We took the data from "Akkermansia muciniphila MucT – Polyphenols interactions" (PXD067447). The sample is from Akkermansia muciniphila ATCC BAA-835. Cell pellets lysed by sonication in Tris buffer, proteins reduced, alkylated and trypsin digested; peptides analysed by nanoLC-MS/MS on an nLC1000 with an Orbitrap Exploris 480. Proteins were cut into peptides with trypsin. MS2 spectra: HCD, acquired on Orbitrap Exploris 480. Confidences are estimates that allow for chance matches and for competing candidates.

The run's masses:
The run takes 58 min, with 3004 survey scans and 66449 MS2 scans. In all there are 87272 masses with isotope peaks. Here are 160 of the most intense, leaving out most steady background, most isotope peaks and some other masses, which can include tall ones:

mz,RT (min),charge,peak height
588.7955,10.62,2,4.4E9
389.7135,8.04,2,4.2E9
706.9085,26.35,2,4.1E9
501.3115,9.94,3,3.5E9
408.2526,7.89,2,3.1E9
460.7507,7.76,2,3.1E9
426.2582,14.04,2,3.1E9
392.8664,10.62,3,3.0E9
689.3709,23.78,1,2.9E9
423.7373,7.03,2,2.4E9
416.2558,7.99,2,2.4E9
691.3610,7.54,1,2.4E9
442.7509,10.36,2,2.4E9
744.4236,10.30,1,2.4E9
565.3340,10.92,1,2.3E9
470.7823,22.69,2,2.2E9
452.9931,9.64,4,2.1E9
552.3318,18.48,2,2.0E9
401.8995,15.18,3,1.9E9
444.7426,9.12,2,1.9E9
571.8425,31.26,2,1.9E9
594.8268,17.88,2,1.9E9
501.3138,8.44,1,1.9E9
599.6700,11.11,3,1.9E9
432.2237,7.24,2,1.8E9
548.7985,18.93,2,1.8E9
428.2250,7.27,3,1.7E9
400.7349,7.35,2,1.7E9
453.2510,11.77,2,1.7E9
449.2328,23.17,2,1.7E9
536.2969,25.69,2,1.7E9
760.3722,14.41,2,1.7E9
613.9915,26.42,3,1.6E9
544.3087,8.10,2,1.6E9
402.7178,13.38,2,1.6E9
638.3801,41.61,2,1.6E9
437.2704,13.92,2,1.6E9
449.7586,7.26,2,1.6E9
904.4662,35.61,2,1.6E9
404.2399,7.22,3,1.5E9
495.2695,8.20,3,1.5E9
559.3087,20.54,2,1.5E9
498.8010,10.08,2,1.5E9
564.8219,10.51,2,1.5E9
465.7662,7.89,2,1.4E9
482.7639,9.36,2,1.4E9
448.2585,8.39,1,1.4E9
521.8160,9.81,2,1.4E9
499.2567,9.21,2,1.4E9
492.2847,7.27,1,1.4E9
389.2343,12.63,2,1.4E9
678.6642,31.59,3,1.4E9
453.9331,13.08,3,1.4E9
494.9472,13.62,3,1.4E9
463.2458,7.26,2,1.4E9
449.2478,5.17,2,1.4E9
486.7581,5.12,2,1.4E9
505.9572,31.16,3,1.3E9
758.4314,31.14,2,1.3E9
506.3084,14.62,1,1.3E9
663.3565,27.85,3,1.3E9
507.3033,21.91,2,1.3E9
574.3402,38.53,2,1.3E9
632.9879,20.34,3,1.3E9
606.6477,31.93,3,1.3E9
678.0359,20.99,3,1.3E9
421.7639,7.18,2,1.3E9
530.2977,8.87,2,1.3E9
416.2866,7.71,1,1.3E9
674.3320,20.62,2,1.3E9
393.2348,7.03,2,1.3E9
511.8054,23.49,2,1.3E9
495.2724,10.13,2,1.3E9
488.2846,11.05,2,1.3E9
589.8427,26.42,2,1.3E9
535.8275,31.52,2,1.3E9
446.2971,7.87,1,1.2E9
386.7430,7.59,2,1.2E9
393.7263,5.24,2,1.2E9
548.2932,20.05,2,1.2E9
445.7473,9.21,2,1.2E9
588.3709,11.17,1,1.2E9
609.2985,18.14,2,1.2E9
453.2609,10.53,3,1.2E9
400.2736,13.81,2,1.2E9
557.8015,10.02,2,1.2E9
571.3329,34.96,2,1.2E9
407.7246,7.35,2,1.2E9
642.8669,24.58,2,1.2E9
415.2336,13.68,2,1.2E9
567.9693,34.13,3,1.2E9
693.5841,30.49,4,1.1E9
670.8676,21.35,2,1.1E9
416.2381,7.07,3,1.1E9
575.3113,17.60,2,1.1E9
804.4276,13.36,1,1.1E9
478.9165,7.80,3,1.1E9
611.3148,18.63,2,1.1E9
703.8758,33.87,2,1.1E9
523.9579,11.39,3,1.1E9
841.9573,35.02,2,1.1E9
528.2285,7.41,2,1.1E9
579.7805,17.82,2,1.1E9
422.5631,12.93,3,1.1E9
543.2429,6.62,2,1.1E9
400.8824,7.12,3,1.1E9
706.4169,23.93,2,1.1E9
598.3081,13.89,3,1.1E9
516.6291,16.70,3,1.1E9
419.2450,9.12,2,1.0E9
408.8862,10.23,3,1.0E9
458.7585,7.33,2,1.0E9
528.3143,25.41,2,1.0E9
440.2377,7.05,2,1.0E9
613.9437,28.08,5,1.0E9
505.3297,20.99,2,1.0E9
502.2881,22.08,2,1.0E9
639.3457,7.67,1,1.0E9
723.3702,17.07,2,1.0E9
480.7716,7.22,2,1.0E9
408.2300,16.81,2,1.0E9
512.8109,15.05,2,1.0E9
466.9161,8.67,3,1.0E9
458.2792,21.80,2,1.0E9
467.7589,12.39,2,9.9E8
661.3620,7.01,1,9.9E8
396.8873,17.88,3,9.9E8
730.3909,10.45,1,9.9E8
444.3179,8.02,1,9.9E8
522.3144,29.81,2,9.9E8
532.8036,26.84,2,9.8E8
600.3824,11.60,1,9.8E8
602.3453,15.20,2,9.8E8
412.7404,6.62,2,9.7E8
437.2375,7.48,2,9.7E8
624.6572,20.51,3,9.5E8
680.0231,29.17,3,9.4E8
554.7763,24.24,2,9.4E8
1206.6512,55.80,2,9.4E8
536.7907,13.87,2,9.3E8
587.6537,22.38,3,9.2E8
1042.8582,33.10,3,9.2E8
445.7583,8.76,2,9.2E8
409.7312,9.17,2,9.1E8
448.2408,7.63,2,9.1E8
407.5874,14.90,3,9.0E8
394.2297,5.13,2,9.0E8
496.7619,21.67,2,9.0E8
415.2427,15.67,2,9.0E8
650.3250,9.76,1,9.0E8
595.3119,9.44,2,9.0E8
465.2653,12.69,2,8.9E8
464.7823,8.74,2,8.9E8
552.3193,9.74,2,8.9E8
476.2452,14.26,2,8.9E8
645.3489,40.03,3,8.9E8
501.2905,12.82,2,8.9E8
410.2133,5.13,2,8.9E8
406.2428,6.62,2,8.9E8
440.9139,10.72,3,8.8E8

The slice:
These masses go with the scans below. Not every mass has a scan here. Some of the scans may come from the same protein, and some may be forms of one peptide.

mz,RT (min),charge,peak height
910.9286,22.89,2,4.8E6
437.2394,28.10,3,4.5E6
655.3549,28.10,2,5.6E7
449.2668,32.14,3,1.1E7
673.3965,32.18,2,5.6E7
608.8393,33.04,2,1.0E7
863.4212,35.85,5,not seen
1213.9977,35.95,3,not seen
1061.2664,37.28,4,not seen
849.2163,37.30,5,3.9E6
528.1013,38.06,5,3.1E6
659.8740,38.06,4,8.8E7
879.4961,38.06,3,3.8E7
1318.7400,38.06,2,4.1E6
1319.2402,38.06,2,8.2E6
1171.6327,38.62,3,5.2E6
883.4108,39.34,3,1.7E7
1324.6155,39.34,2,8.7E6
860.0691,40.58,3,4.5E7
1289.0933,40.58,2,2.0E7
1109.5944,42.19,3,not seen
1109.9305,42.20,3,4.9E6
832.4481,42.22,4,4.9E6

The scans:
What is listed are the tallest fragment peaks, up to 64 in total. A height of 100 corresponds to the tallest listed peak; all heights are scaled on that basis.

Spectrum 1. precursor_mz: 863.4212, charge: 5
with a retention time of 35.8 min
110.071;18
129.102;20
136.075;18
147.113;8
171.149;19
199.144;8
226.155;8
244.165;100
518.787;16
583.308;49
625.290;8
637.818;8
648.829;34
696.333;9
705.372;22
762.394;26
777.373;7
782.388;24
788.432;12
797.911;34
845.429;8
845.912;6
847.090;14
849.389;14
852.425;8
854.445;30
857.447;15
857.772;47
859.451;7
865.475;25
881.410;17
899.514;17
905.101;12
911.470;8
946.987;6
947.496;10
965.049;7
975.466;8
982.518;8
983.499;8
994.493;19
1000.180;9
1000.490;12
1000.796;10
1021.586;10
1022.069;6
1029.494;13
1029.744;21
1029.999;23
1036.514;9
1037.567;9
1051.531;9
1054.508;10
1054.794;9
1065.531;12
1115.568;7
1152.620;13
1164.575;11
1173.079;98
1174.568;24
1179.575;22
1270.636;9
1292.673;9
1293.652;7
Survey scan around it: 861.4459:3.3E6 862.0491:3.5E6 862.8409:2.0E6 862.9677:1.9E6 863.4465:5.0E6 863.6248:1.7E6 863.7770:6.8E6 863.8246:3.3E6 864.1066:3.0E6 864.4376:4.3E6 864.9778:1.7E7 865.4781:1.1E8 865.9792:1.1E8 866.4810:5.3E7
Peak assignments: nothing assigned
Possible peptides: none found

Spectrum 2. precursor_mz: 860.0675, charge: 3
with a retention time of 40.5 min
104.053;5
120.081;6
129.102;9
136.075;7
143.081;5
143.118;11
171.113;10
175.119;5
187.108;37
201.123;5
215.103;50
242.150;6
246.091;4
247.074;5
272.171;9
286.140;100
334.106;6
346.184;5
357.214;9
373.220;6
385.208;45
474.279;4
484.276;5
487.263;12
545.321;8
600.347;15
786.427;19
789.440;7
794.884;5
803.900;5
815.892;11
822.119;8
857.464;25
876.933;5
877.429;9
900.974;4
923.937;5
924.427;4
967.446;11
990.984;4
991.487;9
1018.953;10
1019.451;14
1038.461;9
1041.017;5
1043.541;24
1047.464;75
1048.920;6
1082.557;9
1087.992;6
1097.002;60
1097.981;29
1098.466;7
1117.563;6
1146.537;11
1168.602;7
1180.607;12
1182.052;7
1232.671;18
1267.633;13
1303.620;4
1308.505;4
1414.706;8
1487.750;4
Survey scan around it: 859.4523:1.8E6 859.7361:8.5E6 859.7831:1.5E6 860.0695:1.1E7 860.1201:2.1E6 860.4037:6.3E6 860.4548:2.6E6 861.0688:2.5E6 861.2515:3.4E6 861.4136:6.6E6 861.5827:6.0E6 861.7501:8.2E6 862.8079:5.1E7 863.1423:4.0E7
Peak assignments: 175.119 y1, 272.171 y2, 373.220 y3, 487.263 y4, 600.347 y5, 786.427 y6, 857.464 y7, 1043.541 y8, 1180.607 y9, 1267.633 y10, 1414.706 y11, 815.892 y13 2+, 923.937 y15 2+, 967.446 y16 2+, 1018.953 y17 2+, 1047.464 y18 2+, 1097.002 y19 2+, 1146.537 y20 2+, 1182.052 y21 2+, 215.103 b2, 286.140 b3, 385.208 b4, 484.276 b5, 1038.461 y18-H2O 2+, 1087.992 y19-H2O 2+, 187.108 a2, 357.214 a4, 143.118 internal VA-CO, 171.113 internal VA, 120.081 imm(F), 1019.451 y17 2+ isotope
Possible peptides:
* DVAVVGCSTDSEFSHWAWINTPR with an M+1 precursor (confidence 0.99)
From: Alkyl hydroperoxide reductase/ Thiol specific antioxidant/ Mal allergen (Amuc_1321, B2UKM2)

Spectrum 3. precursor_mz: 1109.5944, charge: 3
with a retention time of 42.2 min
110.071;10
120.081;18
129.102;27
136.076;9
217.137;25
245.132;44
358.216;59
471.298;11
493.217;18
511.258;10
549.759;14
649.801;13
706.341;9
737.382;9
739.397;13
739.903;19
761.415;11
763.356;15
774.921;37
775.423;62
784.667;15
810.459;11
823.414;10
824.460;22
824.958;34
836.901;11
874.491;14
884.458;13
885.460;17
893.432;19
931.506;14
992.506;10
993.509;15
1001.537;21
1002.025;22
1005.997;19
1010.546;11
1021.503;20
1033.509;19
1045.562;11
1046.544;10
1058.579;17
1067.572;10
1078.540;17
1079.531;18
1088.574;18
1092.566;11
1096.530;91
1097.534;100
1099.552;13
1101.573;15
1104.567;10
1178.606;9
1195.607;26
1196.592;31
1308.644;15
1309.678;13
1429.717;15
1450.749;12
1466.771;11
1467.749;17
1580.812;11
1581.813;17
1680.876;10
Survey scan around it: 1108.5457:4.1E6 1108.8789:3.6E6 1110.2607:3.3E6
Peak assignments: 737.382 y6, 884.458 y7, 1096.530 y9, 1195.607 y10, 1466.771 y13, 1580.812 y14, 245.132 b2, 358.216 b3, 471.298 b4, 739.397 b14 2+, 774.921 b15 2+, 824.460 b16 2+, 129.102 y1-H2O, 1078.540 y9-H2O, 1001.537 b20-NH3 2+, 1581.813 b30-H2O 2+, 217.137 a2, 110.071 imm(H), 120.081 imm(F), 739.903 b14 2+ isotope, 775.423 b15 2+ isotope, 824.958 b16 2+ isotope, 1097.534 y9 isotope
Possible peptides:
* MLLIGKPAPHFSANAVVNGTIVPDFSLDQFK (confidence 0.90)
From: Alkyl hydroperoxide reductase/ Thiol specific antioxidant/ Mal allergen (Amuc_1321, B2UKM2)

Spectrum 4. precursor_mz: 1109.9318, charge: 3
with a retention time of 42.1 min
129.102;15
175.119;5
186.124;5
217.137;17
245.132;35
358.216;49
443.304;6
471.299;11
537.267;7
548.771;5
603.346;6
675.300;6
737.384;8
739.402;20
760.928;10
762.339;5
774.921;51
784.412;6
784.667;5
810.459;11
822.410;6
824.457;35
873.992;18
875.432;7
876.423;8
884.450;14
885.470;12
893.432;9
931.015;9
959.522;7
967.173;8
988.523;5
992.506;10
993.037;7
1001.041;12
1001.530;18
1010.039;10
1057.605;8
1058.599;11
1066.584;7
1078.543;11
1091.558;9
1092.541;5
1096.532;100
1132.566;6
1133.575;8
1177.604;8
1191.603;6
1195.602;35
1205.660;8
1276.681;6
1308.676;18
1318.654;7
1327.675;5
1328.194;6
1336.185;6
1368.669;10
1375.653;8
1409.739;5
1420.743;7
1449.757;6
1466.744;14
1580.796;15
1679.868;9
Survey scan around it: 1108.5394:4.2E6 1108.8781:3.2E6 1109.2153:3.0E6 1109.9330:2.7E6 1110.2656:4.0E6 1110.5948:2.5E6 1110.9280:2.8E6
Peak assignments: 537.267 y4, 737.384 y6, 884.450 y7, 1096.532 y9, 548.771 y9 2+, 1195.602 y10, 1308.676 y11, 1409.739 y12, 1466.744 y13, 1580.796 y14, 1679.868 y15, 1336.185 y25 2+, 245.132 b2, 358.216 b3, 471.299 b4, 603.346 b11 2+, 739.402 b14 2+, 774.921 b15 2+, 824.457 b16 2+, 873.992 b17 2+, 931.015 b18 2+, 959.522 b19 2+, 1010.039 b20 2+, 1066.584 b21 2+, 129.102 y1-H2O, 1177.604 y10-H2O, 1327.675 y25-NH3 2+, 1001.041 b20-H2O 2+, 1001.530 b20-NH3 2+, 217.137 a2, 443.304 a4, 186.124 internal GK, 675.300 internal PDFSLD
Possible peptides:
* MLLIGKPAPHFSANAVVNGTIVPDFSLDQFK with an M+1 precursor (confidence 0.99)
From: Alkyl hydroperoxide reductase/ Thiol specific antioxidant/ Mal allergen (Amuc_1321, B2UKM2)

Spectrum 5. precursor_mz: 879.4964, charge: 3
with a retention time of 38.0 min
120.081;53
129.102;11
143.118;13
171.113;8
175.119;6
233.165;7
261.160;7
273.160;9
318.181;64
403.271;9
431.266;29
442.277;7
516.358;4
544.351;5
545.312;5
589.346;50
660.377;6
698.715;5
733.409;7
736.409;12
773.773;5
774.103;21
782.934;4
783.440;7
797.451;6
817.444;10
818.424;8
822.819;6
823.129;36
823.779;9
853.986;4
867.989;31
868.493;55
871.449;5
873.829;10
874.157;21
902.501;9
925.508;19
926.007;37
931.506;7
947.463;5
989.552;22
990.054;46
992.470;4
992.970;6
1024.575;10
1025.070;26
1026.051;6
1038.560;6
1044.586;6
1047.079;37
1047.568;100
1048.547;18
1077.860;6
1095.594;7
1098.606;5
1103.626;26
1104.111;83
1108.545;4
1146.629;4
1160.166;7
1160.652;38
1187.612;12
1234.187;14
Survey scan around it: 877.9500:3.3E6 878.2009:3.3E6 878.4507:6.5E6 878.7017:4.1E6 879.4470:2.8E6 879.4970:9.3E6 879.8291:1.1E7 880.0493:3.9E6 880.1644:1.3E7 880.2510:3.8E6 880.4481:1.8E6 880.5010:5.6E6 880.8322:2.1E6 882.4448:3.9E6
Peak assignments: 175.119 y1, 442.277 y4, 589.346 y5, 818.424 y7, 931.506 y8, 1044.586 y9, 733.409 y12 2+, 782.934 y13 2+, 867.989 y15 2+, 925.508 y16 2+, 989.552 y17 2+, 1047.079 y18 2+, 1103.626 y19 2+, 1160.166 y20 2+, 773.773 y20 3+, 171.113 b2, 318.181 b3, 431.266 b4, 544.351 b5, 902.501 b8, 1024.575 b18 2+, 1146.629 b20 2+, 1038.560 y18-NH3 2+, 143.118 a2, 403.271 a4, 516.358 a5, 873.829 precursor-NH3 3+, 233.165 internal LF-CO, 261.160 internal LF, 120.081 imm(F), 783.440 y13 2+ isotope, 868.493 y15 2+ isotope, 874.157 precursor-NH3 3+ isotope, 926.007 y16 2+ isotope, 990.054 y17 2+ isotope
Possible peptides:
* GLFLIDKDGIVRHQLINDFPLGR (confidence 0.99)
From: Alkyl hydroperoxide reductase/ Thiol specific antioxidant/ Mal allergen (Amuc_1321, B2UKM2)

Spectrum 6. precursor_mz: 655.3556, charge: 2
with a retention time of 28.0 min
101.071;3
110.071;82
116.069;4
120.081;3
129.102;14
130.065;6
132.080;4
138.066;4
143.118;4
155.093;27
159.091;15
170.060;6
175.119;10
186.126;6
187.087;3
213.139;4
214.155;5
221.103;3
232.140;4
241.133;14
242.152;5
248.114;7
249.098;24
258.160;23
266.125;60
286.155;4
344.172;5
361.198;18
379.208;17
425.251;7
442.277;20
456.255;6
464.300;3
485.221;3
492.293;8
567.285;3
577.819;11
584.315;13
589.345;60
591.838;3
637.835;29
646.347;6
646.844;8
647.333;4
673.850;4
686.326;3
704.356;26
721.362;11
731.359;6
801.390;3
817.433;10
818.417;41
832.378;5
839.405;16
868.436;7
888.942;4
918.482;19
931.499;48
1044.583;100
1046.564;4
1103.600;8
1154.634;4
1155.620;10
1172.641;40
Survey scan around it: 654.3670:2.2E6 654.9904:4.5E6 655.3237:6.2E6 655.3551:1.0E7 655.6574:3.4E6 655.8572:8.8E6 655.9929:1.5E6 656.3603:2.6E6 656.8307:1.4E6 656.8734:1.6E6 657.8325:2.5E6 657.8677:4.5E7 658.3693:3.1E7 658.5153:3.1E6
Relative to scan 5, this peptide measures about 1326.77 Da lighter. The peaks in common include that scan's y1, y4, y5, y7, y8 and y9.
Peak assignments: 175.119 y1, 232.140 y2, 442.277 y4, 589.345 y5, 818.417 y7, 931.499 y8, 1044.583 y9, 1172.641 y10, 266.125 b2, 379.208 b3, 492.293 b4, 721.362 b6, 868.436 b7, 425.251 y4-NH3, 344.172 y6-NH3 2+, 801.390 y7-NH3, 1154.634 y10-H2O, 1155.620 y10-NH3, 577.819 y10-H2O 2+, 248.114 b2-H2O, 249.098 b2-NH3, 361.198 b3-H2O, 464.300 a4, 646.347 precursor-H2O 2+, 646.844 precursor-NH3 2+, 214.155 internal QL-CO, 242.152 internal QL, 101.071 imm(Q), 110.071 imm(H), 120.081 imm(F)
Possible peptides:
* HQLINDFPLGR (confidence 0.99)
From: Alkyl hydroperoxide reductase/ Thiol specific antioxidant/ Mal allergen (Amuc_1321, B2UKM2)

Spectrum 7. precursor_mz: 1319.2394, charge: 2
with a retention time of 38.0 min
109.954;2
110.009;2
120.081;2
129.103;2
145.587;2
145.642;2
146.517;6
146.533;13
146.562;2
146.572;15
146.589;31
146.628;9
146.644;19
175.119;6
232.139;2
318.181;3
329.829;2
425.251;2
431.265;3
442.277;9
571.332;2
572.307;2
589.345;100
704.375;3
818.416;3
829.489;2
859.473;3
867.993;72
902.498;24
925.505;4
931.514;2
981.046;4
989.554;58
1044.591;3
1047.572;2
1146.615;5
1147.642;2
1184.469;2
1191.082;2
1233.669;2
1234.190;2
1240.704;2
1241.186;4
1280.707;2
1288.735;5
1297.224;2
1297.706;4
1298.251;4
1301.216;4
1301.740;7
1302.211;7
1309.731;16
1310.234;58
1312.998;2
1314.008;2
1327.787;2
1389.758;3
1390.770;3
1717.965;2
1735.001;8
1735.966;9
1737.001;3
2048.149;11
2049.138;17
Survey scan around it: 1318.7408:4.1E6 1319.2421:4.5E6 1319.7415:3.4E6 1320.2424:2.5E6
Peak assignments: 175.119 y1, 232.139 y2, 442.277 y4, 589.345 y5, 704.375 y6, 818.416 y7, 931.514 y8, 1044.591 y9, 1735.001 y15, 867.993 y15 2+, 925.505 y16 2+, 989.554 y17 2+, 1233.669 y21 2+, 318.181 b3, 431.265 b4, 902.498 b8, 1327.787 b12, 2048.149 b18, 1146.615 b20 2+, 425.251 y4-NH3, 1717.965 y15-NH3, 859.473 y15-NH3 2+, 981.046 y17-NH3 2+, 1309.731 precursor-H2O 2+, 1310.234 precursor-NH3 2+, 120.081 imm(F), 2049.138 b18 isotope
Possible peptides:
* GLFLIDKDGIVRHQLINDFPLGR with an M+1 precursor (confidence 0.99)
From: Alkyl hydroperoxide reductase/ Thiol specific antioxidant/ Mal allergen (Amuc_1321, B2UKM2)

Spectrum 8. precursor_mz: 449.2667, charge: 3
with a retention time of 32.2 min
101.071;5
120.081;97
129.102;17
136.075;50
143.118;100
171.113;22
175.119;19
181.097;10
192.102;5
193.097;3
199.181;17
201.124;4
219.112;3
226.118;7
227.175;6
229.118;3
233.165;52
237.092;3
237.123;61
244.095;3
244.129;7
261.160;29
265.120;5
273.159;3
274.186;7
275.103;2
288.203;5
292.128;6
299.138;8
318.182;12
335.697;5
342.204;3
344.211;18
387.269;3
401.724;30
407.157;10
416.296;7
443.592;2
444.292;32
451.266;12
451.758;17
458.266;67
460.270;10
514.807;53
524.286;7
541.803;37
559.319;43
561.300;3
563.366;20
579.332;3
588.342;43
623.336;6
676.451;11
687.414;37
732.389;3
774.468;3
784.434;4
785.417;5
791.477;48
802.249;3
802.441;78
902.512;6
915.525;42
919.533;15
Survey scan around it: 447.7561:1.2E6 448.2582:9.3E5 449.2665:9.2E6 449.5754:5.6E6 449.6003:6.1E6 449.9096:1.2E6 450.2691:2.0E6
Relative to scan 5, the neutral mass is about 1290.69 Da lighter. Recurring here: that scan's b2, b3 and y1. Moved by the same mass, divided by the ion's charge: that scan's y17 2+ to 344.211 (y6 2+ here), y18 2+ to 401.724 (y7 2+ here).
Peak assignments: 175.119 y1, 274.186 y2, 387.269 y3, 444.292 y4, 559.319 y5, 687.414 y6, 344.211 y6 2+, 802.441 y7, 401.724 y7 2+, 915.525 y8, 458.266 y8 2+, 514.807 y9 2+, 588.342 y10 2+, 171.113 b2, 318.182 b3, 335.697 y6-NH3 2+, 784.434 y7-H2O, 785.417 y7-NH3, 579.332 y10-H2O 2+, 143.118 a2, 443.592 precursor-NH3 3+, 199.181 internal LI-CO, 201.124 internal ID-CO, 227.175 internal LI, 229.118 internal ID, 233.165 internal LF-CO, 244.129 internal DK, 261.160 internal LF, 342.204 internal LID, 120.081 imm(F)
Possible peptides:
* GLFLIDKDGIVR (confidence 0.99)
From: Alkyl hydroperoxide reductase/ Thiol specific antioxidant/ Mal allergen (Amuc_1321, B2UKM2)
Apparently also in the isolation window: TYYQDIFKLR (3+), giving 265.120 b2, 288.203 y2, 416.296 y3, 563.366 y4, 676.451 y5, 791.477 y6, 919.533 y7

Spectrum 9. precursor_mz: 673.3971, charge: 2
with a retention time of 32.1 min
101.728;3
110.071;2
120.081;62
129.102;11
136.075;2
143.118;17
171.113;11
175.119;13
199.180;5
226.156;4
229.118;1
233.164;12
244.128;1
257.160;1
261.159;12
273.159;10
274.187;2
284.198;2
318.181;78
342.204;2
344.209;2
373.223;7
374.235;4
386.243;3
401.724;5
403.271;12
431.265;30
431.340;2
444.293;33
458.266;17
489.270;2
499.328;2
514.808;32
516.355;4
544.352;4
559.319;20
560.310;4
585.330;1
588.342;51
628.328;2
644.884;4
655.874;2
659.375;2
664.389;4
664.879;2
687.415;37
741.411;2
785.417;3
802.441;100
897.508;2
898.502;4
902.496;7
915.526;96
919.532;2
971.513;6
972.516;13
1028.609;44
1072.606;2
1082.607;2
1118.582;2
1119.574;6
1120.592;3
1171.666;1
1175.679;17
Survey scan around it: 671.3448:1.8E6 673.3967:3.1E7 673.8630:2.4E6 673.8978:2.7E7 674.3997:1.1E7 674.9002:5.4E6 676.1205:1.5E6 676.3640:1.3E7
Same neutral mass as scan 8, in a different charge state and at about the same time. Recurring here: scan 8's y6, y6 2+, y7, y7 2+, y8, y8 2+, y9 2+ and y10 2+.
Peak assignments: 175.119 y1, 274.187 y2, 444.293 y4, 559.319 y5, 687.415 y6, 344.209 y6 2+, 802.441 y7, 401.724 y7 2+, 915.526 y8, 458.266 y8 2+, 1028.609 y9, 514.808 y9 2+, 1175.679 y10, 588.342 y10 2+, 644.884 y11 2+, 171.113 b2, 318.181 b3, 431.265 b4, 544.352 b5, 659.375 b6, 902.496 b8, 1072.606 b10, 1171.666 b11, 257.160 y2-NH3, 785.417 y7-NH3, 897.508 y8-H2O, 898.502 y8-NH3, 143.118 a2, 403.271 a4, 516.355 a5, 664.389 precursor-H2O 2+, 664.879 precursor-NH3 2+, 229.118 internal ID, 233.164 internal LF-CO, 244.128 internal DK, 261.159 internal LF, 342.204 internal LID, 489.270 internal FLID, 120.081 imm(F)
Possible peptides:
* GLFLIDKDGIVR (confidence 0.99)
From: Alkyl hydroperoxide reductase/ Thiol specific antioxidant/ Mal allergen (Amuc_1321, B2UKM2)

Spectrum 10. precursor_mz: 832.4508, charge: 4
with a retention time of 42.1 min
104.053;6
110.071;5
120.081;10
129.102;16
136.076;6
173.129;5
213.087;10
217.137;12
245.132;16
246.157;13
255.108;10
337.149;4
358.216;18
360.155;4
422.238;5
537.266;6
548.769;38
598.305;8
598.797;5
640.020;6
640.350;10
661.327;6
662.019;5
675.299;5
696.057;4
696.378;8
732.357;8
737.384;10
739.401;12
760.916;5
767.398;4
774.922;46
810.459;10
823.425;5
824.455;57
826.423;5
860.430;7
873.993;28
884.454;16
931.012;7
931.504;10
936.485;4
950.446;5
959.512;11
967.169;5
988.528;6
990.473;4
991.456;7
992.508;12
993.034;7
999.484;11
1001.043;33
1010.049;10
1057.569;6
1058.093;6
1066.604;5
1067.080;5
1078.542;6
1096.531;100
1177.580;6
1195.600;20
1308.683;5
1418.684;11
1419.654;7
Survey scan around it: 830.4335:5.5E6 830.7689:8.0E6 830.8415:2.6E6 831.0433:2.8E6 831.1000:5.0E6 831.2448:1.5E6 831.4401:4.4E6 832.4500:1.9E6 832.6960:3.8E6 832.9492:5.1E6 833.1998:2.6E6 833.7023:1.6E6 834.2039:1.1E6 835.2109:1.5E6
The same neutral mass as scan 3, in a different charge state and at about the same time. Shared peaks include that scan's b3, b14 2+, b15 2+, b16 2+, y6, y7, y9 and y10.
Peak assignments: 422.238 y3, 537.266 y4, 737.384 y6, 884.454 y7, 999.484 y8, 1096.531 y9, 548.769 y9 2+, 1195.600 y10, 598.305 y10 2+, 1308.683 y11, 245.132 b2, 358.216 b3, 739.401 b14 2+, 774.922 b15 2+, 824.455 b16 2+, 873.993 b17 2+, 931.012 b18 2+, 959.512 b19 2+, 640.020 b19 3+, 1010.049 b20 2+, 129.102 y1-H2O, 1177.580 y10-H2O, 1001.043 b20-H2O 2+, 217.137 a2, 213.087 internal PD, 360.155 internal PDF, 675.299 internal PDFSLD, 104.053 imm(M), 110.071 imm(H), 120.081 imm(F), 640.350 b19 3+ isotope
Possible peptides:
* MLLIGKPAPHFSANAVVNGTIVPDFSLDQFK (confidence 0.90)
From: Alkyl hydroperoxide reductase/ Thiol specific antioxidant/ Mal allergen (Amuc_1321, B2UKM2)

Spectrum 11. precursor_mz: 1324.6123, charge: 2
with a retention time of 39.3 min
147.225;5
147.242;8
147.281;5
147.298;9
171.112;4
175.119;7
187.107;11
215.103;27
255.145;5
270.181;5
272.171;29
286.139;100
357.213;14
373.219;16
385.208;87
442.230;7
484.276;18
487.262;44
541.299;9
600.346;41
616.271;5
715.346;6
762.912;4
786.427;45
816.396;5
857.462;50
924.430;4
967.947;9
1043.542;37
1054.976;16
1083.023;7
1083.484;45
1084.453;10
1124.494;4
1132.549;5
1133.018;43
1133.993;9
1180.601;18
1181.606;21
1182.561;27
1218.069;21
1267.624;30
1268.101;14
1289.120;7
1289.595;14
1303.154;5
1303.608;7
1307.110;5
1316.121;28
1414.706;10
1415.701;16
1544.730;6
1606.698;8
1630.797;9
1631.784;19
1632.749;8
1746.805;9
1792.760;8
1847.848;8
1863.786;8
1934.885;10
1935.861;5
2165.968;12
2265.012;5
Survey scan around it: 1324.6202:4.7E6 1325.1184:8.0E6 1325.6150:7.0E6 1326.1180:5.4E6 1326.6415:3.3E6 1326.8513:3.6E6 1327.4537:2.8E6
Peak assignments: 175.119 y1, 272.171 y2, 373.219 y3, 487.262 y4, 600.346 y5, 786.427 y6, 857.462 y7, 1043.542 y8, 1180.601 y9, 1267.624 y10, 1414.706 y11, 215.103 b2, 286.139 b3, 385.208 b4, 484.276 b5, 541.299 b6, 715.346 b7, 255.145 y2-NH3, 187.107 a2, 357.213 a4, 171.112 internal VA, 270.181 internal VAV, 1181.606 y9 isotope, 1415.701 y11 isotope
Possible peptides:
* DVAVVGC[Propionamide]STDSEFSHWAWINTPR (confidence 0.90)
From: Alkyl hydroperoxide reductase/ Thiol specific antioxidant/ Mal allergen (Amuc_1321, B2UKM2)

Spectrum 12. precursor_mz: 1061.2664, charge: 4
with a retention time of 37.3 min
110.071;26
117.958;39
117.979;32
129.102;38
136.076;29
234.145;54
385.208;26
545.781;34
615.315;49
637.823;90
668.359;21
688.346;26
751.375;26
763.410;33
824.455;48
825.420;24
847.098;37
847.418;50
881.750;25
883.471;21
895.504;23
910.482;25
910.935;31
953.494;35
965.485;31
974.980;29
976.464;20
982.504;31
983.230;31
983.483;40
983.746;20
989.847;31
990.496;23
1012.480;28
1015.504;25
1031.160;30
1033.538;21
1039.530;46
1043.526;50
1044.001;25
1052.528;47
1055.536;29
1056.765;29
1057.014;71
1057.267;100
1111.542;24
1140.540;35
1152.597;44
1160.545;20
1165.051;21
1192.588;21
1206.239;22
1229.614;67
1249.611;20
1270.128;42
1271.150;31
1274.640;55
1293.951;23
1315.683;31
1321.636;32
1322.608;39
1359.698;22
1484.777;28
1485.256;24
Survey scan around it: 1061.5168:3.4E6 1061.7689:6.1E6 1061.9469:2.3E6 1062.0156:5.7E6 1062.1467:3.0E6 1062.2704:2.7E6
Peak assignments: 234.145 y2, 668.359 y6, 824.455 y8, 953.494 y9, 545.781 y10 2+, 1274.640 y12, 637.823 y12 2+, 688.346 y13 2+, 910.935 y18 2+, 974.980 y19 2+, 1165.051 y22 2+, 1270.128 y24 2+, 847.098 y24 3+, 1321.636 y25 2+, 976.464 y28 3+, 1111.542 y31 3+, 1160.545 y32 3+, 1206.239 y33 3+, 385.208 b4, 763.410 b7, 910.482 b8, 1039.530 b9, 1152.597 b10, 1315.683 b11, 751.375 b13 2+, 129.102 y1-H2O, 1056.765 precursor-H2O 4+, 1057.014 precursor-NH3 4+, 110.071 imm(H), 136.076 imm(Y), 1057.267 precursor-NH3 4+ isotope
Possible peptides:
* VVDALQHFELYGEVCPLGWHKGDAAMTPSHEGVASYLSK (confidence 0.99)
From: Alkyl hydroperoxide reductase/ Thiol specific antioxidant/ Mal allergen (Amuc_1321, B2UKM2)

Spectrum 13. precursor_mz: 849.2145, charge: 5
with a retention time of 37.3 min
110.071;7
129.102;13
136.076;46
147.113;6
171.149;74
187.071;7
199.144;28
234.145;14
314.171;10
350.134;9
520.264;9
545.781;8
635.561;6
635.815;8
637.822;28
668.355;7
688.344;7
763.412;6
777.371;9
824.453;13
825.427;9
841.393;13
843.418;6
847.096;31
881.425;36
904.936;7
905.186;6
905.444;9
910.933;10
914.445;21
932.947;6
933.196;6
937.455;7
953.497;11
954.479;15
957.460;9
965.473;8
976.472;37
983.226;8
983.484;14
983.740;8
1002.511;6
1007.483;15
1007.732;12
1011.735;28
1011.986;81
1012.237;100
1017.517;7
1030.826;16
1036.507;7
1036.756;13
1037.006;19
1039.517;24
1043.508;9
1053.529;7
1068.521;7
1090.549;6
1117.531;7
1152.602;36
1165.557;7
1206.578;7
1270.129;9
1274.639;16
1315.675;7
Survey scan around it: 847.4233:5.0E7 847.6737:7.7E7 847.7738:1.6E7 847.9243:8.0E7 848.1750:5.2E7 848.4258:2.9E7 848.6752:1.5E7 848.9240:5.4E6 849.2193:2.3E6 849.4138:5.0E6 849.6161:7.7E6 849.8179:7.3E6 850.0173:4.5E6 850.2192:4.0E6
Same neutral mass as scan 12, in a different charge state and at about the same time. Recurring here: that scan's y10 2+, y12, y12 2+, y13 2+, y18 2+, y24 2+, y24 3+ and y28 3+.
Peak assignments: 147.113 y1, 234.145 y2, 668.355 y6, 824.453 y8, 953.497 y9, 1090.549 y10, 545.781 y10 2+, 1274.639 y12, 637.822 y12 2+, 688.344 y13 2+, 910.933 y18 2+, 1043.508 y20 2+, 1270.129 y24 2+, 847.096 y24 3+, 881.425 y25 3+, 914.445 y26 3+, 976.472 y28 3+, 1030.826 y29 3+, 1068.521 y30 3+, 199.144 b2, 314.171 b3, 763.412 b7, 1039.517 b9, 520.264 b9 2+, 1152.602 b10, 1315.675 b11, 957.460 b17 2+, 129.102 y1-H2O, 843.418 b15-H2O 2+, 171.149 a2, 187.071 internal DA, 350.134 internal YGE, 110.071 imm(H), 136.076 imm(Y)
Possible peptides:
* VVDALQHFELYGEVCPLGWHKGDAAMTPSHEGVASYLSK (confidence 0.99)
From: Alkyl hydroperoxide reductase/ Thiol specific antioxidant/ Mal allergen (Amuc_1321, B2UKM2)

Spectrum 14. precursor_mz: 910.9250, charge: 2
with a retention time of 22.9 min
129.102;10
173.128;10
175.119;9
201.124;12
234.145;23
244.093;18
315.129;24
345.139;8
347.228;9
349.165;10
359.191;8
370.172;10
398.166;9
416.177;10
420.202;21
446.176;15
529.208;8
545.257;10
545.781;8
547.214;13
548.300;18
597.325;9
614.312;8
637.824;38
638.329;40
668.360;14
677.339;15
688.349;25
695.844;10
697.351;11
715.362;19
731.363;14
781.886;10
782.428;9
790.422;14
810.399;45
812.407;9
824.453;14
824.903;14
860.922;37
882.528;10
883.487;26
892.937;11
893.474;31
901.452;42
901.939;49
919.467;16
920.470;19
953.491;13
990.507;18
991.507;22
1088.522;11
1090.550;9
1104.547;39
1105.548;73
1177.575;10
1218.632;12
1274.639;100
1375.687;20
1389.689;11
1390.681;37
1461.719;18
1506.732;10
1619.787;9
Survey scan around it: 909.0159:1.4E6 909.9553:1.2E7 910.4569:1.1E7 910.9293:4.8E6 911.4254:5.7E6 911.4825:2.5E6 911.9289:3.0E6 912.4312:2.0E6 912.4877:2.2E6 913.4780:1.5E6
Relative to scan 13, the neutral mass is about 2421.20 Da lighter. Shared peaks include that scan's y6, y8, y9, y10, y10 2+, y12, y12 2+ and y13 2+.
Peak assignments: 234.145 y2, 347.228 y3, 597.325 y5, 668.360 y6, 824.453 y8, 953.491 y9, 1090.550 y10, 545.781 y10 2+, 1177.575 y11, 1274.639 y12, 637.824 y12 2+, 1375.687 y13, 688.349 y13 2+, 1506.732 y14, 824.903 y16 2+, 244.093 b3, 315.129 b4, 446.176 b5, 547.214 b6, 129.102 y1-H2O, 529.208 b6-H2O, 638.329 y12 2+ isotope
Possible peptides:
* GDAAMTPSHEGVASYLSK (confidence 0.99)
From: Alkyl hydroperoxide reductase/ Thiol specific antioxidant/ Mal allergen (Amuc_1321, B2UKM2)

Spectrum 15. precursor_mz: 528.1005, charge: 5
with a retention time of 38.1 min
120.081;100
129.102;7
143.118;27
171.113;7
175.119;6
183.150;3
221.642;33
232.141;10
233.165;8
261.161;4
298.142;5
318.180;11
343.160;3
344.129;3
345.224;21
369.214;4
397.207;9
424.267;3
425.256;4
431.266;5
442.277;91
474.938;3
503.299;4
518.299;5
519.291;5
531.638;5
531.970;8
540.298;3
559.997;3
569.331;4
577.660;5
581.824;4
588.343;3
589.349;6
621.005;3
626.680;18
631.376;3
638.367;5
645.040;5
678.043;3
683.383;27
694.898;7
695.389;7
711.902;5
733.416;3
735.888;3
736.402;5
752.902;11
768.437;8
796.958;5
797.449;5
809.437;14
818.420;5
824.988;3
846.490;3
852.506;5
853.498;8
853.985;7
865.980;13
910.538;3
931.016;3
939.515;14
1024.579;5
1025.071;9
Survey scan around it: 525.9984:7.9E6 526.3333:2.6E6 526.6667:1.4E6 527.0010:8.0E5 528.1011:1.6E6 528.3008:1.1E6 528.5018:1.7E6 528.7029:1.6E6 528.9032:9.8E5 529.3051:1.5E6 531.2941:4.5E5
Same neutral mass as scan 5, in a different charge state and at about the same time. Shared peaks include scan 5's b3, b4, b18 2+, y1, y4, y5, y7 and y12 2+.
Peak assignments: 175.119 y1, 232.141 y2, 345.224 y3, 442.277 y4, 221.642 y4 2+, 589.349 y5, 818.420 y7, 733.416 y12 2+, 559.997 y14 3+, 171.113 b2, 318.180 b3, 431.266 b4, 796.958 b14 2+, 531.638 b14 3+, 853.498 b15 2+, 569.331 b15 3+, 645.040 b17 3+, 1024.579 b18 2+, 683.383 b18 3+, 424.267 y4-H2O, 425.256 y4-NH3, 143.118 a2, 233.165 internal LF-CO, 261.161 internal LF, 343.160 internal IND, 120.081 imm(F), 531.970 b14 3+ isotope
Possible peptides:
* GLFLIDKDGIVRHQLINDFPLGR (confidence 0.99)
From: Alkyl hydroperoxide reductase/ Thiol specific antioxidant/ Mal allergen (Amuc_1321, B2UKM2)

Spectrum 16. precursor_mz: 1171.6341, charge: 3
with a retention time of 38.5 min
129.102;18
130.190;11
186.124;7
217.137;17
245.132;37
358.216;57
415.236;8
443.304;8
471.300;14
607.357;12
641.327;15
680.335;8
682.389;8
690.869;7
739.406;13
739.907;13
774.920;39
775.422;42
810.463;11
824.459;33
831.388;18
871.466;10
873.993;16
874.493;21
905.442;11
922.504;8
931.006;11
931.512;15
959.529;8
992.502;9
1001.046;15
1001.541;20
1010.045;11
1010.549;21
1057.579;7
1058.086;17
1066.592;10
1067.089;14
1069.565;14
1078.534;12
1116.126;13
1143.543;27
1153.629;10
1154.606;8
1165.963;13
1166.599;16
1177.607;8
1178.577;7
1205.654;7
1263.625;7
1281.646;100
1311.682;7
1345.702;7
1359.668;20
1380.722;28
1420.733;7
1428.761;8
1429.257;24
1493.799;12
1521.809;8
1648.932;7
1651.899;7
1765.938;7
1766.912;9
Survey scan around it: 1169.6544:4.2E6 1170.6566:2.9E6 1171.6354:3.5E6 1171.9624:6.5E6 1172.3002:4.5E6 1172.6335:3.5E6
Peak assignments: 607.357 y5, 922.504 y8, 1069.565 y9, 1281.646 y11, 641.327 y11 2+, 1380.722 y12, 690.869 y12 2+, 1493.799 y13, 1651.899 y15, 1765.938 y16, 1428.761 y27 2+, 245.132 b2, 358.216 b3, 471.300 b4, 682.389 b13 2+, 739.406 b14 2+, 774.920 b15 2+, 824.459 b16 2+, 873.993 b17 2+, 931.006 b18 2+, 959.529 b19 2+, 1010.045 b20 2+, 1066.592 b21 2+, 1116.126 b22 2+, 129.102 y1-H2O, 186.124 y2-H2O, 1166.599 y10-H2O, 1263.625 y11-H2O, 1001.046 b20-H2O 2+, 1001.541 b20-NH3 2+, 1057.579 b21-H2O 2+, 1058.086 b21-NH3 2+, 217.137 a2, 443.304 a4, 739.907 b14 2+ isotope, 775.422 b15 2+ isotope, 874.493 b17 2+ isotope, 931.512 b18 2+ isotope, 1010.549 b20 2+ isotope, 1067.089 b21 2+ isotope, 1429.257 y27 2+ isotope
Possible peptides:
* MLLIGKPAPHFSANAVVNGTIVPDFSLDQFKGK with an M+1 precursor (confidence 0.90)
* MLLIGKPAPHFSANAVVN[Deamidated]GTIVPDFSLDQFKGK (confidence 0.05)
Either deamidation, or the instrument picked a heavier isotope.
From: Alkyl hydroperoxide reductase/ Thiol specific antioxidant/ Mal allergen (Amuc_1321, B2UKM2)

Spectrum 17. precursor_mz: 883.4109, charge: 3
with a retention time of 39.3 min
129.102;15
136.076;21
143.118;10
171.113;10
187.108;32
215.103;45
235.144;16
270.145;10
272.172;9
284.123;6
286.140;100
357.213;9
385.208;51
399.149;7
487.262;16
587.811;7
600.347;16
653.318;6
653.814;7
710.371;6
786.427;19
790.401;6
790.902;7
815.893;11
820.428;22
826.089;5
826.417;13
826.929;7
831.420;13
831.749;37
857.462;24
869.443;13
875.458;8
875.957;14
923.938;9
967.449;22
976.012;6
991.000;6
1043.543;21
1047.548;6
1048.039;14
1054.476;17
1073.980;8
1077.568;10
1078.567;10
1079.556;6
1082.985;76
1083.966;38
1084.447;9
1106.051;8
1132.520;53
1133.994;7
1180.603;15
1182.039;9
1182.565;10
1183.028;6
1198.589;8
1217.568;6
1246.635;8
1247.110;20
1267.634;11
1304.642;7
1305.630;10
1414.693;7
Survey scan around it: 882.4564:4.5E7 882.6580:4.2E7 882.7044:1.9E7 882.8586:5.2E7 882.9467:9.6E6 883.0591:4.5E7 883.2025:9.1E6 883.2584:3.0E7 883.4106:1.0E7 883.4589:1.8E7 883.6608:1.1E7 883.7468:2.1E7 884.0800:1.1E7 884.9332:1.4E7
Same neutral mass as scan 11, at another charge and at about the same time. Shared peaks include that scan's y4, y5, y6, y7, y8, y9, y10 and y11.
Peak assignments: 272.172 y2, 487.262 y4, 600.347 y5, 786.427 y6, 857.462 y7, 1043.543 y8, 1180.603 y9, 1267.634 y10, 1414.693 y11, 815.893 y13 2+, 923.938 y15 2+, 967.449 y16 2+, 1054.476 y17 2+, 1082.985 y18 2+, 1132.520 y19 2+, 1182.039 y20 2+, 1217.568 y21 2+, 215.103 b2, 286.140 b3, 385.208 b4, 1073.980 y18-H2O 2+, 187.108 a2, 357.213 a4, 143.118 internal VA-CO, 171.113 internal VA
Possible peptides:
* DVAVVGC[Propionamide]STDSEFSHWAWINTPR (confidence 0.90)
From: Alkyl hydroperoxide reductase/ Thiol specific antioxidant/ Mal allergen (Amuc_1321, B2UKM2)

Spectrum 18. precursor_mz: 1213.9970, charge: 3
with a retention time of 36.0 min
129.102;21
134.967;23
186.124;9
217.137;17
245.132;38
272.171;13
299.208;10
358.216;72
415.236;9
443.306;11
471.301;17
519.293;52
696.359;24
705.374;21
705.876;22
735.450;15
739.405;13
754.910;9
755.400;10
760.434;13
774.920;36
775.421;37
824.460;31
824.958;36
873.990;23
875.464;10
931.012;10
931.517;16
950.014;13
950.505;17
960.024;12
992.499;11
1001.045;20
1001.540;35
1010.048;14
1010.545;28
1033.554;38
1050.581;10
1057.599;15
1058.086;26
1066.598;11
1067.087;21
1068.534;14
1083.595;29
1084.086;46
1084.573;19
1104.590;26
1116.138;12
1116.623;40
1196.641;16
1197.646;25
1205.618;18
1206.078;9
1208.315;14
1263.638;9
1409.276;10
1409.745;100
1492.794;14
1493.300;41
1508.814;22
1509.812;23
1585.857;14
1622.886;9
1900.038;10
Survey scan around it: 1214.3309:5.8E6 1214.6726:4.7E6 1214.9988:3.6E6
Compared with scan 10, this peptide measures about 313.20 Da heavier. The peaks in common include that scan's b2, b3, b14 2+, b15 2+, b16 2+, b17 2+, b18 2+ and b20 2+. Moved by the same mass, divided by the ion's charge: that scan's y3 to 735.450 (y6 here), y6 to 1050.581 (y9 here), y9 to 1409.745 (y12 here), y9 2+ to 705.374 (y12 2+ here), y10 to 1508.814 (y13 here).
Peak assignments: 735.450 y6, 1050.581 y9, 1409.745 y12, 705.374 y12 2+, 1508.814 y13, 754.910 y13 2+, 1492.794 y28 2+, 245.132 b2, 358.216 b3, 471.301 b4, 739.405 b14 2+, 774.920 b15 2+, 824.460 b16 2+, 873.990 b17 2+, 931.012 b18 2+, 1010.048 b20 2+, 1066.598 b21 2+, 1116.138 b22 2+, 129.102 y1-H2O, 1900.038 b19-H2O, 1001.045 b20-H2O 2+, 1001.540 b20-NH3 2+, 1057.599 b21-H2O 2+, 1058.086 b21-NH3 2+, 217.137 a2, 443.306 a4, 1208.315 precursor-NH3 3+, 186.124 internal GK, 299.208 internal IGK, 705.876 y12 2+ isotope, 775.421 b15 2+ isotope, 824.958 b16 2+ isotope, 931.517 b18 2+ isotope, 1010.545 b20 2+ isotope, 1493.300 y28 2+ isotope, 1509.812 y13 isotope
Possible peptides:
* MLLIGKPAPHFSANAVVNGTIVPDFSLDQFKGKK (confidence 0.90)
From: Alkyl hydroperoxide reductase/ Thiol specific antioxidant/ Mal allergen (Amuc_1321, B2UKM2)

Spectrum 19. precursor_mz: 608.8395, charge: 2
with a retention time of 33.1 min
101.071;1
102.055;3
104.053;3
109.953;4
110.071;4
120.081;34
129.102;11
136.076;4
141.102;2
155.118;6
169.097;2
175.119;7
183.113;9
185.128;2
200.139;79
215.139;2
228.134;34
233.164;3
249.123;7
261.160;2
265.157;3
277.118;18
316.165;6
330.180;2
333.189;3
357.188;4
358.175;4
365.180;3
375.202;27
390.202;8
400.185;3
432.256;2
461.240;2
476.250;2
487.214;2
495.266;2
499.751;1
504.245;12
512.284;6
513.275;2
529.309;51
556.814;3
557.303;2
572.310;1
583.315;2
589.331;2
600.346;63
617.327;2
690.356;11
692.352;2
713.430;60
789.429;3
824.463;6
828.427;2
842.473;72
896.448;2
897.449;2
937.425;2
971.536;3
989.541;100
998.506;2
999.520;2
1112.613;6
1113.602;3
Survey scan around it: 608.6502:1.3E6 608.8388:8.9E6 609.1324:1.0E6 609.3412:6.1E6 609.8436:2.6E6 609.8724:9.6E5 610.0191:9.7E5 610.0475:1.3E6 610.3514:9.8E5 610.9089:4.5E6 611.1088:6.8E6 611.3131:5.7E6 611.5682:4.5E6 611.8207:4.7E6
Peak assignments: 175.119 y1, 333.189 y3, 432.256 y4, 529.309 y5, 265.157 y5 2+, 600.346 y6, 713.430 y7, 842.473 y8, 989.541 y9, 228.134 b2, 375.202 b3, 504.245 b4, 617.327 b5, 316.165 y3-NH3, 512.284 y5-NH3, 583.315 y6-NH3, 824.463 y8-H2O, 971.536 y9-H2O, 357.188 b3-H2O, 358.175 b3-NH3, 487.214 b4-NH3, 200.139 a2, 476.250 a4, 589.331 a5, 141.102 internal AP-CO, 169.097 internal AP, 185.128 internal IA, 233.164 internal LF-CO, 249.123 internal FE-CO, 261.160 internal LF, 277.118 internal FE, 390.202 internal LFE, 461.240 internal FEIA, 102.055 imm(E), 120.081 imm(F)
Possible peptides:
* NLFEIAPVGTR (confidence 0.99)
From: ErfK/YbiS/YcfS/YnhG family protein (Amuc_0385, B2UNB2)

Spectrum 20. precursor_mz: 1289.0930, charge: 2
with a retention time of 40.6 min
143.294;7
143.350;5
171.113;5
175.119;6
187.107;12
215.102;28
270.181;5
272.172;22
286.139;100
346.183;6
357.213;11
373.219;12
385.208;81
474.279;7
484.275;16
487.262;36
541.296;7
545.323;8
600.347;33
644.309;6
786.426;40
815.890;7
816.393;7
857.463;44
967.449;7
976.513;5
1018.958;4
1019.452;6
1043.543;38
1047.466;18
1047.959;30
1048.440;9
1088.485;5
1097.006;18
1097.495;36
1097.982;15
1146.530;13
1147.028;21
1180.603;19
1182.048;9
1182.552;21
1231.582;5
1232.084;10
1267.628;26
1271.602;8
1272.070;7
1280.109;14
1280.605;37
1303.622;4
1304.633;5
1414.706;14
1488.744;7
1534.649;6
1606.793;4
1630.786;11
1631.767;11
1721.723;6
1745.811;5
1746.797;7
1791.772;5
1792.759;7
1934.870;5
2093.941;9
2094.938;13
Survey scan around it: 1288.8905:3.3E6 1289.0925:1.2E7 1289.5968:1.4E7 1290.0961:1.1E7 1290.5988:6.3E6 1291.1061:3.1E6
Relative to scan 11, this peptide measures about 71.04 Da lighter. The peaks in common include that scan's y4, y5, y6, y7, y8, y9, y10 and y11. Moved by the same mass: that scan's b7 to 644.309.
Peak assignments: 175.119 y1, 272.172 y2, 373.219 y3, 487.262 y4, 600.347 y5, 786.426 y6, 857.463 y7, 1043.543 y8, 1180.603 y9, 1267.628 y10, 1414.706 y11, 1630.786 y13, 815.890 y13 2+, 1745.811 y14, 967.449 y16 2+, 1018.958 y17 2+, 1047.466 y18 2+, 1146.530 y20 2+, 1182.048 y21 2+, 1231.582 y22 2+, 215.102 b2, 286.139 b3, 385.208 b4, 484.275 b5, 541.296 b6, 644.309 b7, 1534.649 b15, 1791.772 b17, 1088.485 y19-NH3 2+, 187.107 a2, 357.213 a4, 171.113 internal VA, 270.181 internal VAV, 816.393 y13 2+ isotope, 1019.452 y17 2+ isotope, 1047.959 y18 2+ isotope, 1147.028 y20 2+ isotope, 1182.552 y21 2+ isotope, 1232.084 y22 2+ isotope
Possible peptides:
* DVAVVGCSTDSEFSHWAWINTPR (confidence 0.99)
From: Alkyl hydroperoxide reductase/ Thiol specific antioxidant/ Mal allergen (Amuc_1321, B2UKM2)

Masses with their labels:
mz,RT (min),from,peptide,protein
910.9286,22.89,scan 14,GDAAMTPSHEGVASYLSK,Alkyl hydroperoxide reductase/ Thiol specific antioxidant/ Mal allergen (B2UKM2)
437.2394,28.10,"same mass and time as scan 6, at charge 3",HQLINDFPLGR,Alkyl hydroperoxide reductase/ Thiol specific antioxidant/ Mal allergen (B2UKM2)
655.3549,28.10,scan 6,HQLINDFPLGR,Alkyl hydroperoxide reductase/ Thiol specific antioxidant/ Mal allergen (B2UKM2)
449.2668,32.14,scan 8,GLFLIDKDGIVR,Alkyl hydroperoxide reductase/ Thiol specific antioxidant/ Mal allergen (B2UKM2)
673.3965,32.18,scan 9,GLFLIDKDGIVR,Alkyl hydroperoxide reductase/ Thiol specific antioxidant/ Mal allergen (B2UKM2)
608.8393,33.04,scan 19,NLFEIAPVGTR,ErfK/YbiS/YcfS/YnhG family protein (B2UNB2)
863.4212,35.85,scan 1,no label,-
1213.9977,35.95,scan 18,MLLIGKPAPHFSANAVVNGTIVPDFSLDQFKGKK,Alkyl hydroperoxide reductase/ Thiol specific antioxidant/ Mal allergen (B2UKM2)
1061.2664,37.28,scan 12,VVDALQHFELYGEVCPLGWHKGDAAMTPSHEGVASYLSK,Alkyl hydroperoxide reductase/ Thiol specific antioxidant/ Mal allergen (B2UKM2)
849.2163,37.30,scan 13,VVDALQHFELYGEVCPLGWHKGDAAMTPSHEGVASYLSK,Alkyl hydroperoxide reductase/ Thiol specific antioxidant/ Mal allergen (B2UKM2)
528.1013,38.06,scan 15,GLFLIDKDGIVRHQLINDFPLGR,Alkyl hydroperoxide reductase/ Thiol specific antioxidant/ Mal allergen (B2UKM2)
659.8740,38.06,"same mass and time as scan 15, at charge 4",GLFLIDKDGIVRHQLINDFPLGR,Alkyl hydroperoxide reductase/ Thiol specific antioxidant/ Mal allergen (B2UKM2)
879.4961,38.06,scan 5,GLFLIDKDGIVRHQLINDFPLGR,Alkyl hydroperoxide reductase/ Thiol specific antioxidant/ Mal allergen (B2UKM2)
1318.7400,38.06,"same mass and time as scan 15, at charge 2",GLFLIDKDGIVRHQLINDFPLGR,Alkyl hydroperoxide reductase/ Thiol specific antioxidant/ Mal allergen (B2UKM2)
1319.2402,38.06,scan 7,GLFLIDKDGIVRHQLINDFPLGR with an M+1 precursor,Alkyl hydroperoxide reductase/ Thiol specific antioxidant/ Mal allergen (B2UKM2)
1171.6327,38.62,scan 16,MLLIGKPAPHFSANAVVNGTIVPDFSLDQFKGK with an M+1 precursor,Alkyl hydroperoxide reductase/ Thiol specific antioxidant/ Mal allergen (B2UKM2)
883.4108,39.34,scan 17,DVAVVGC[Propionamide]STDSEFSHWAWINTPR,Alkyl hydroperoxide reductase/ Thiol specific antioxidant/ Mal allergen (B2UKM2)
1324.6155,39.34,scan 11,DVAVVGC[Propionamide]STDSEFSHWAWINTPR,Alkyl hydroperoxide reductase/ Thiol specific antioxidant/ Mal allergen (B2UKM2)
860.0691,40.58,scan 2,DVAVVGCSTDSEFSHWAWINTPR with an M+1 precursor,Alkyl hydroperoxide reductase/ Thiol specific antioxidant/ Mal allergen (B2UKM2)
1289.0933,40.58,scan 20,DVAVVGCSTDSEFSHWAWINTPR,Alkyl hydroperoxide reductase/ Thiol specific antioxidant/ Mal allergen (B2UKM2)
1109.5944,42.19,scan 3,MLLIGKPAPHFSANAVVNGTIVPDFSLDQFK,Alkyl hydroperoxide reductase/ Thiol specific antioxidant/ Mal allergen (B2UKM2)
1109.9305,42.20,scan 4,MLLIGKPAPHFSANAVVNGTIVPDFSLDQFK with an M+1 precursor,Alkyl hydroperoxide reductase/ Thiol specific antioxidant/ Mal allergen (B2UKM2)
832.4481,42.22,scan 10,MLLIGKPAPHFSANAVVNGTIVPDFSLDQFK,Alkyl hydroperoxide reductase/ Thiol specific antioxidant/ Mal allergen (B2UKM2)

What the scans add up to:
- Scans 2, 3, 4, 5, 6, 7, 8, 9, 10, 11, 12, 13, 14, 15, 16, 17, 18 and 20: 9 peptides of Alkyl hydroperoxide reductase/ Thiol specific antioxidant/ Mal allergen (Amuc_1321, B2UKM2). These scans cover residues 1-34, 67-89, 139-161 and 169-207 of its 207 residues.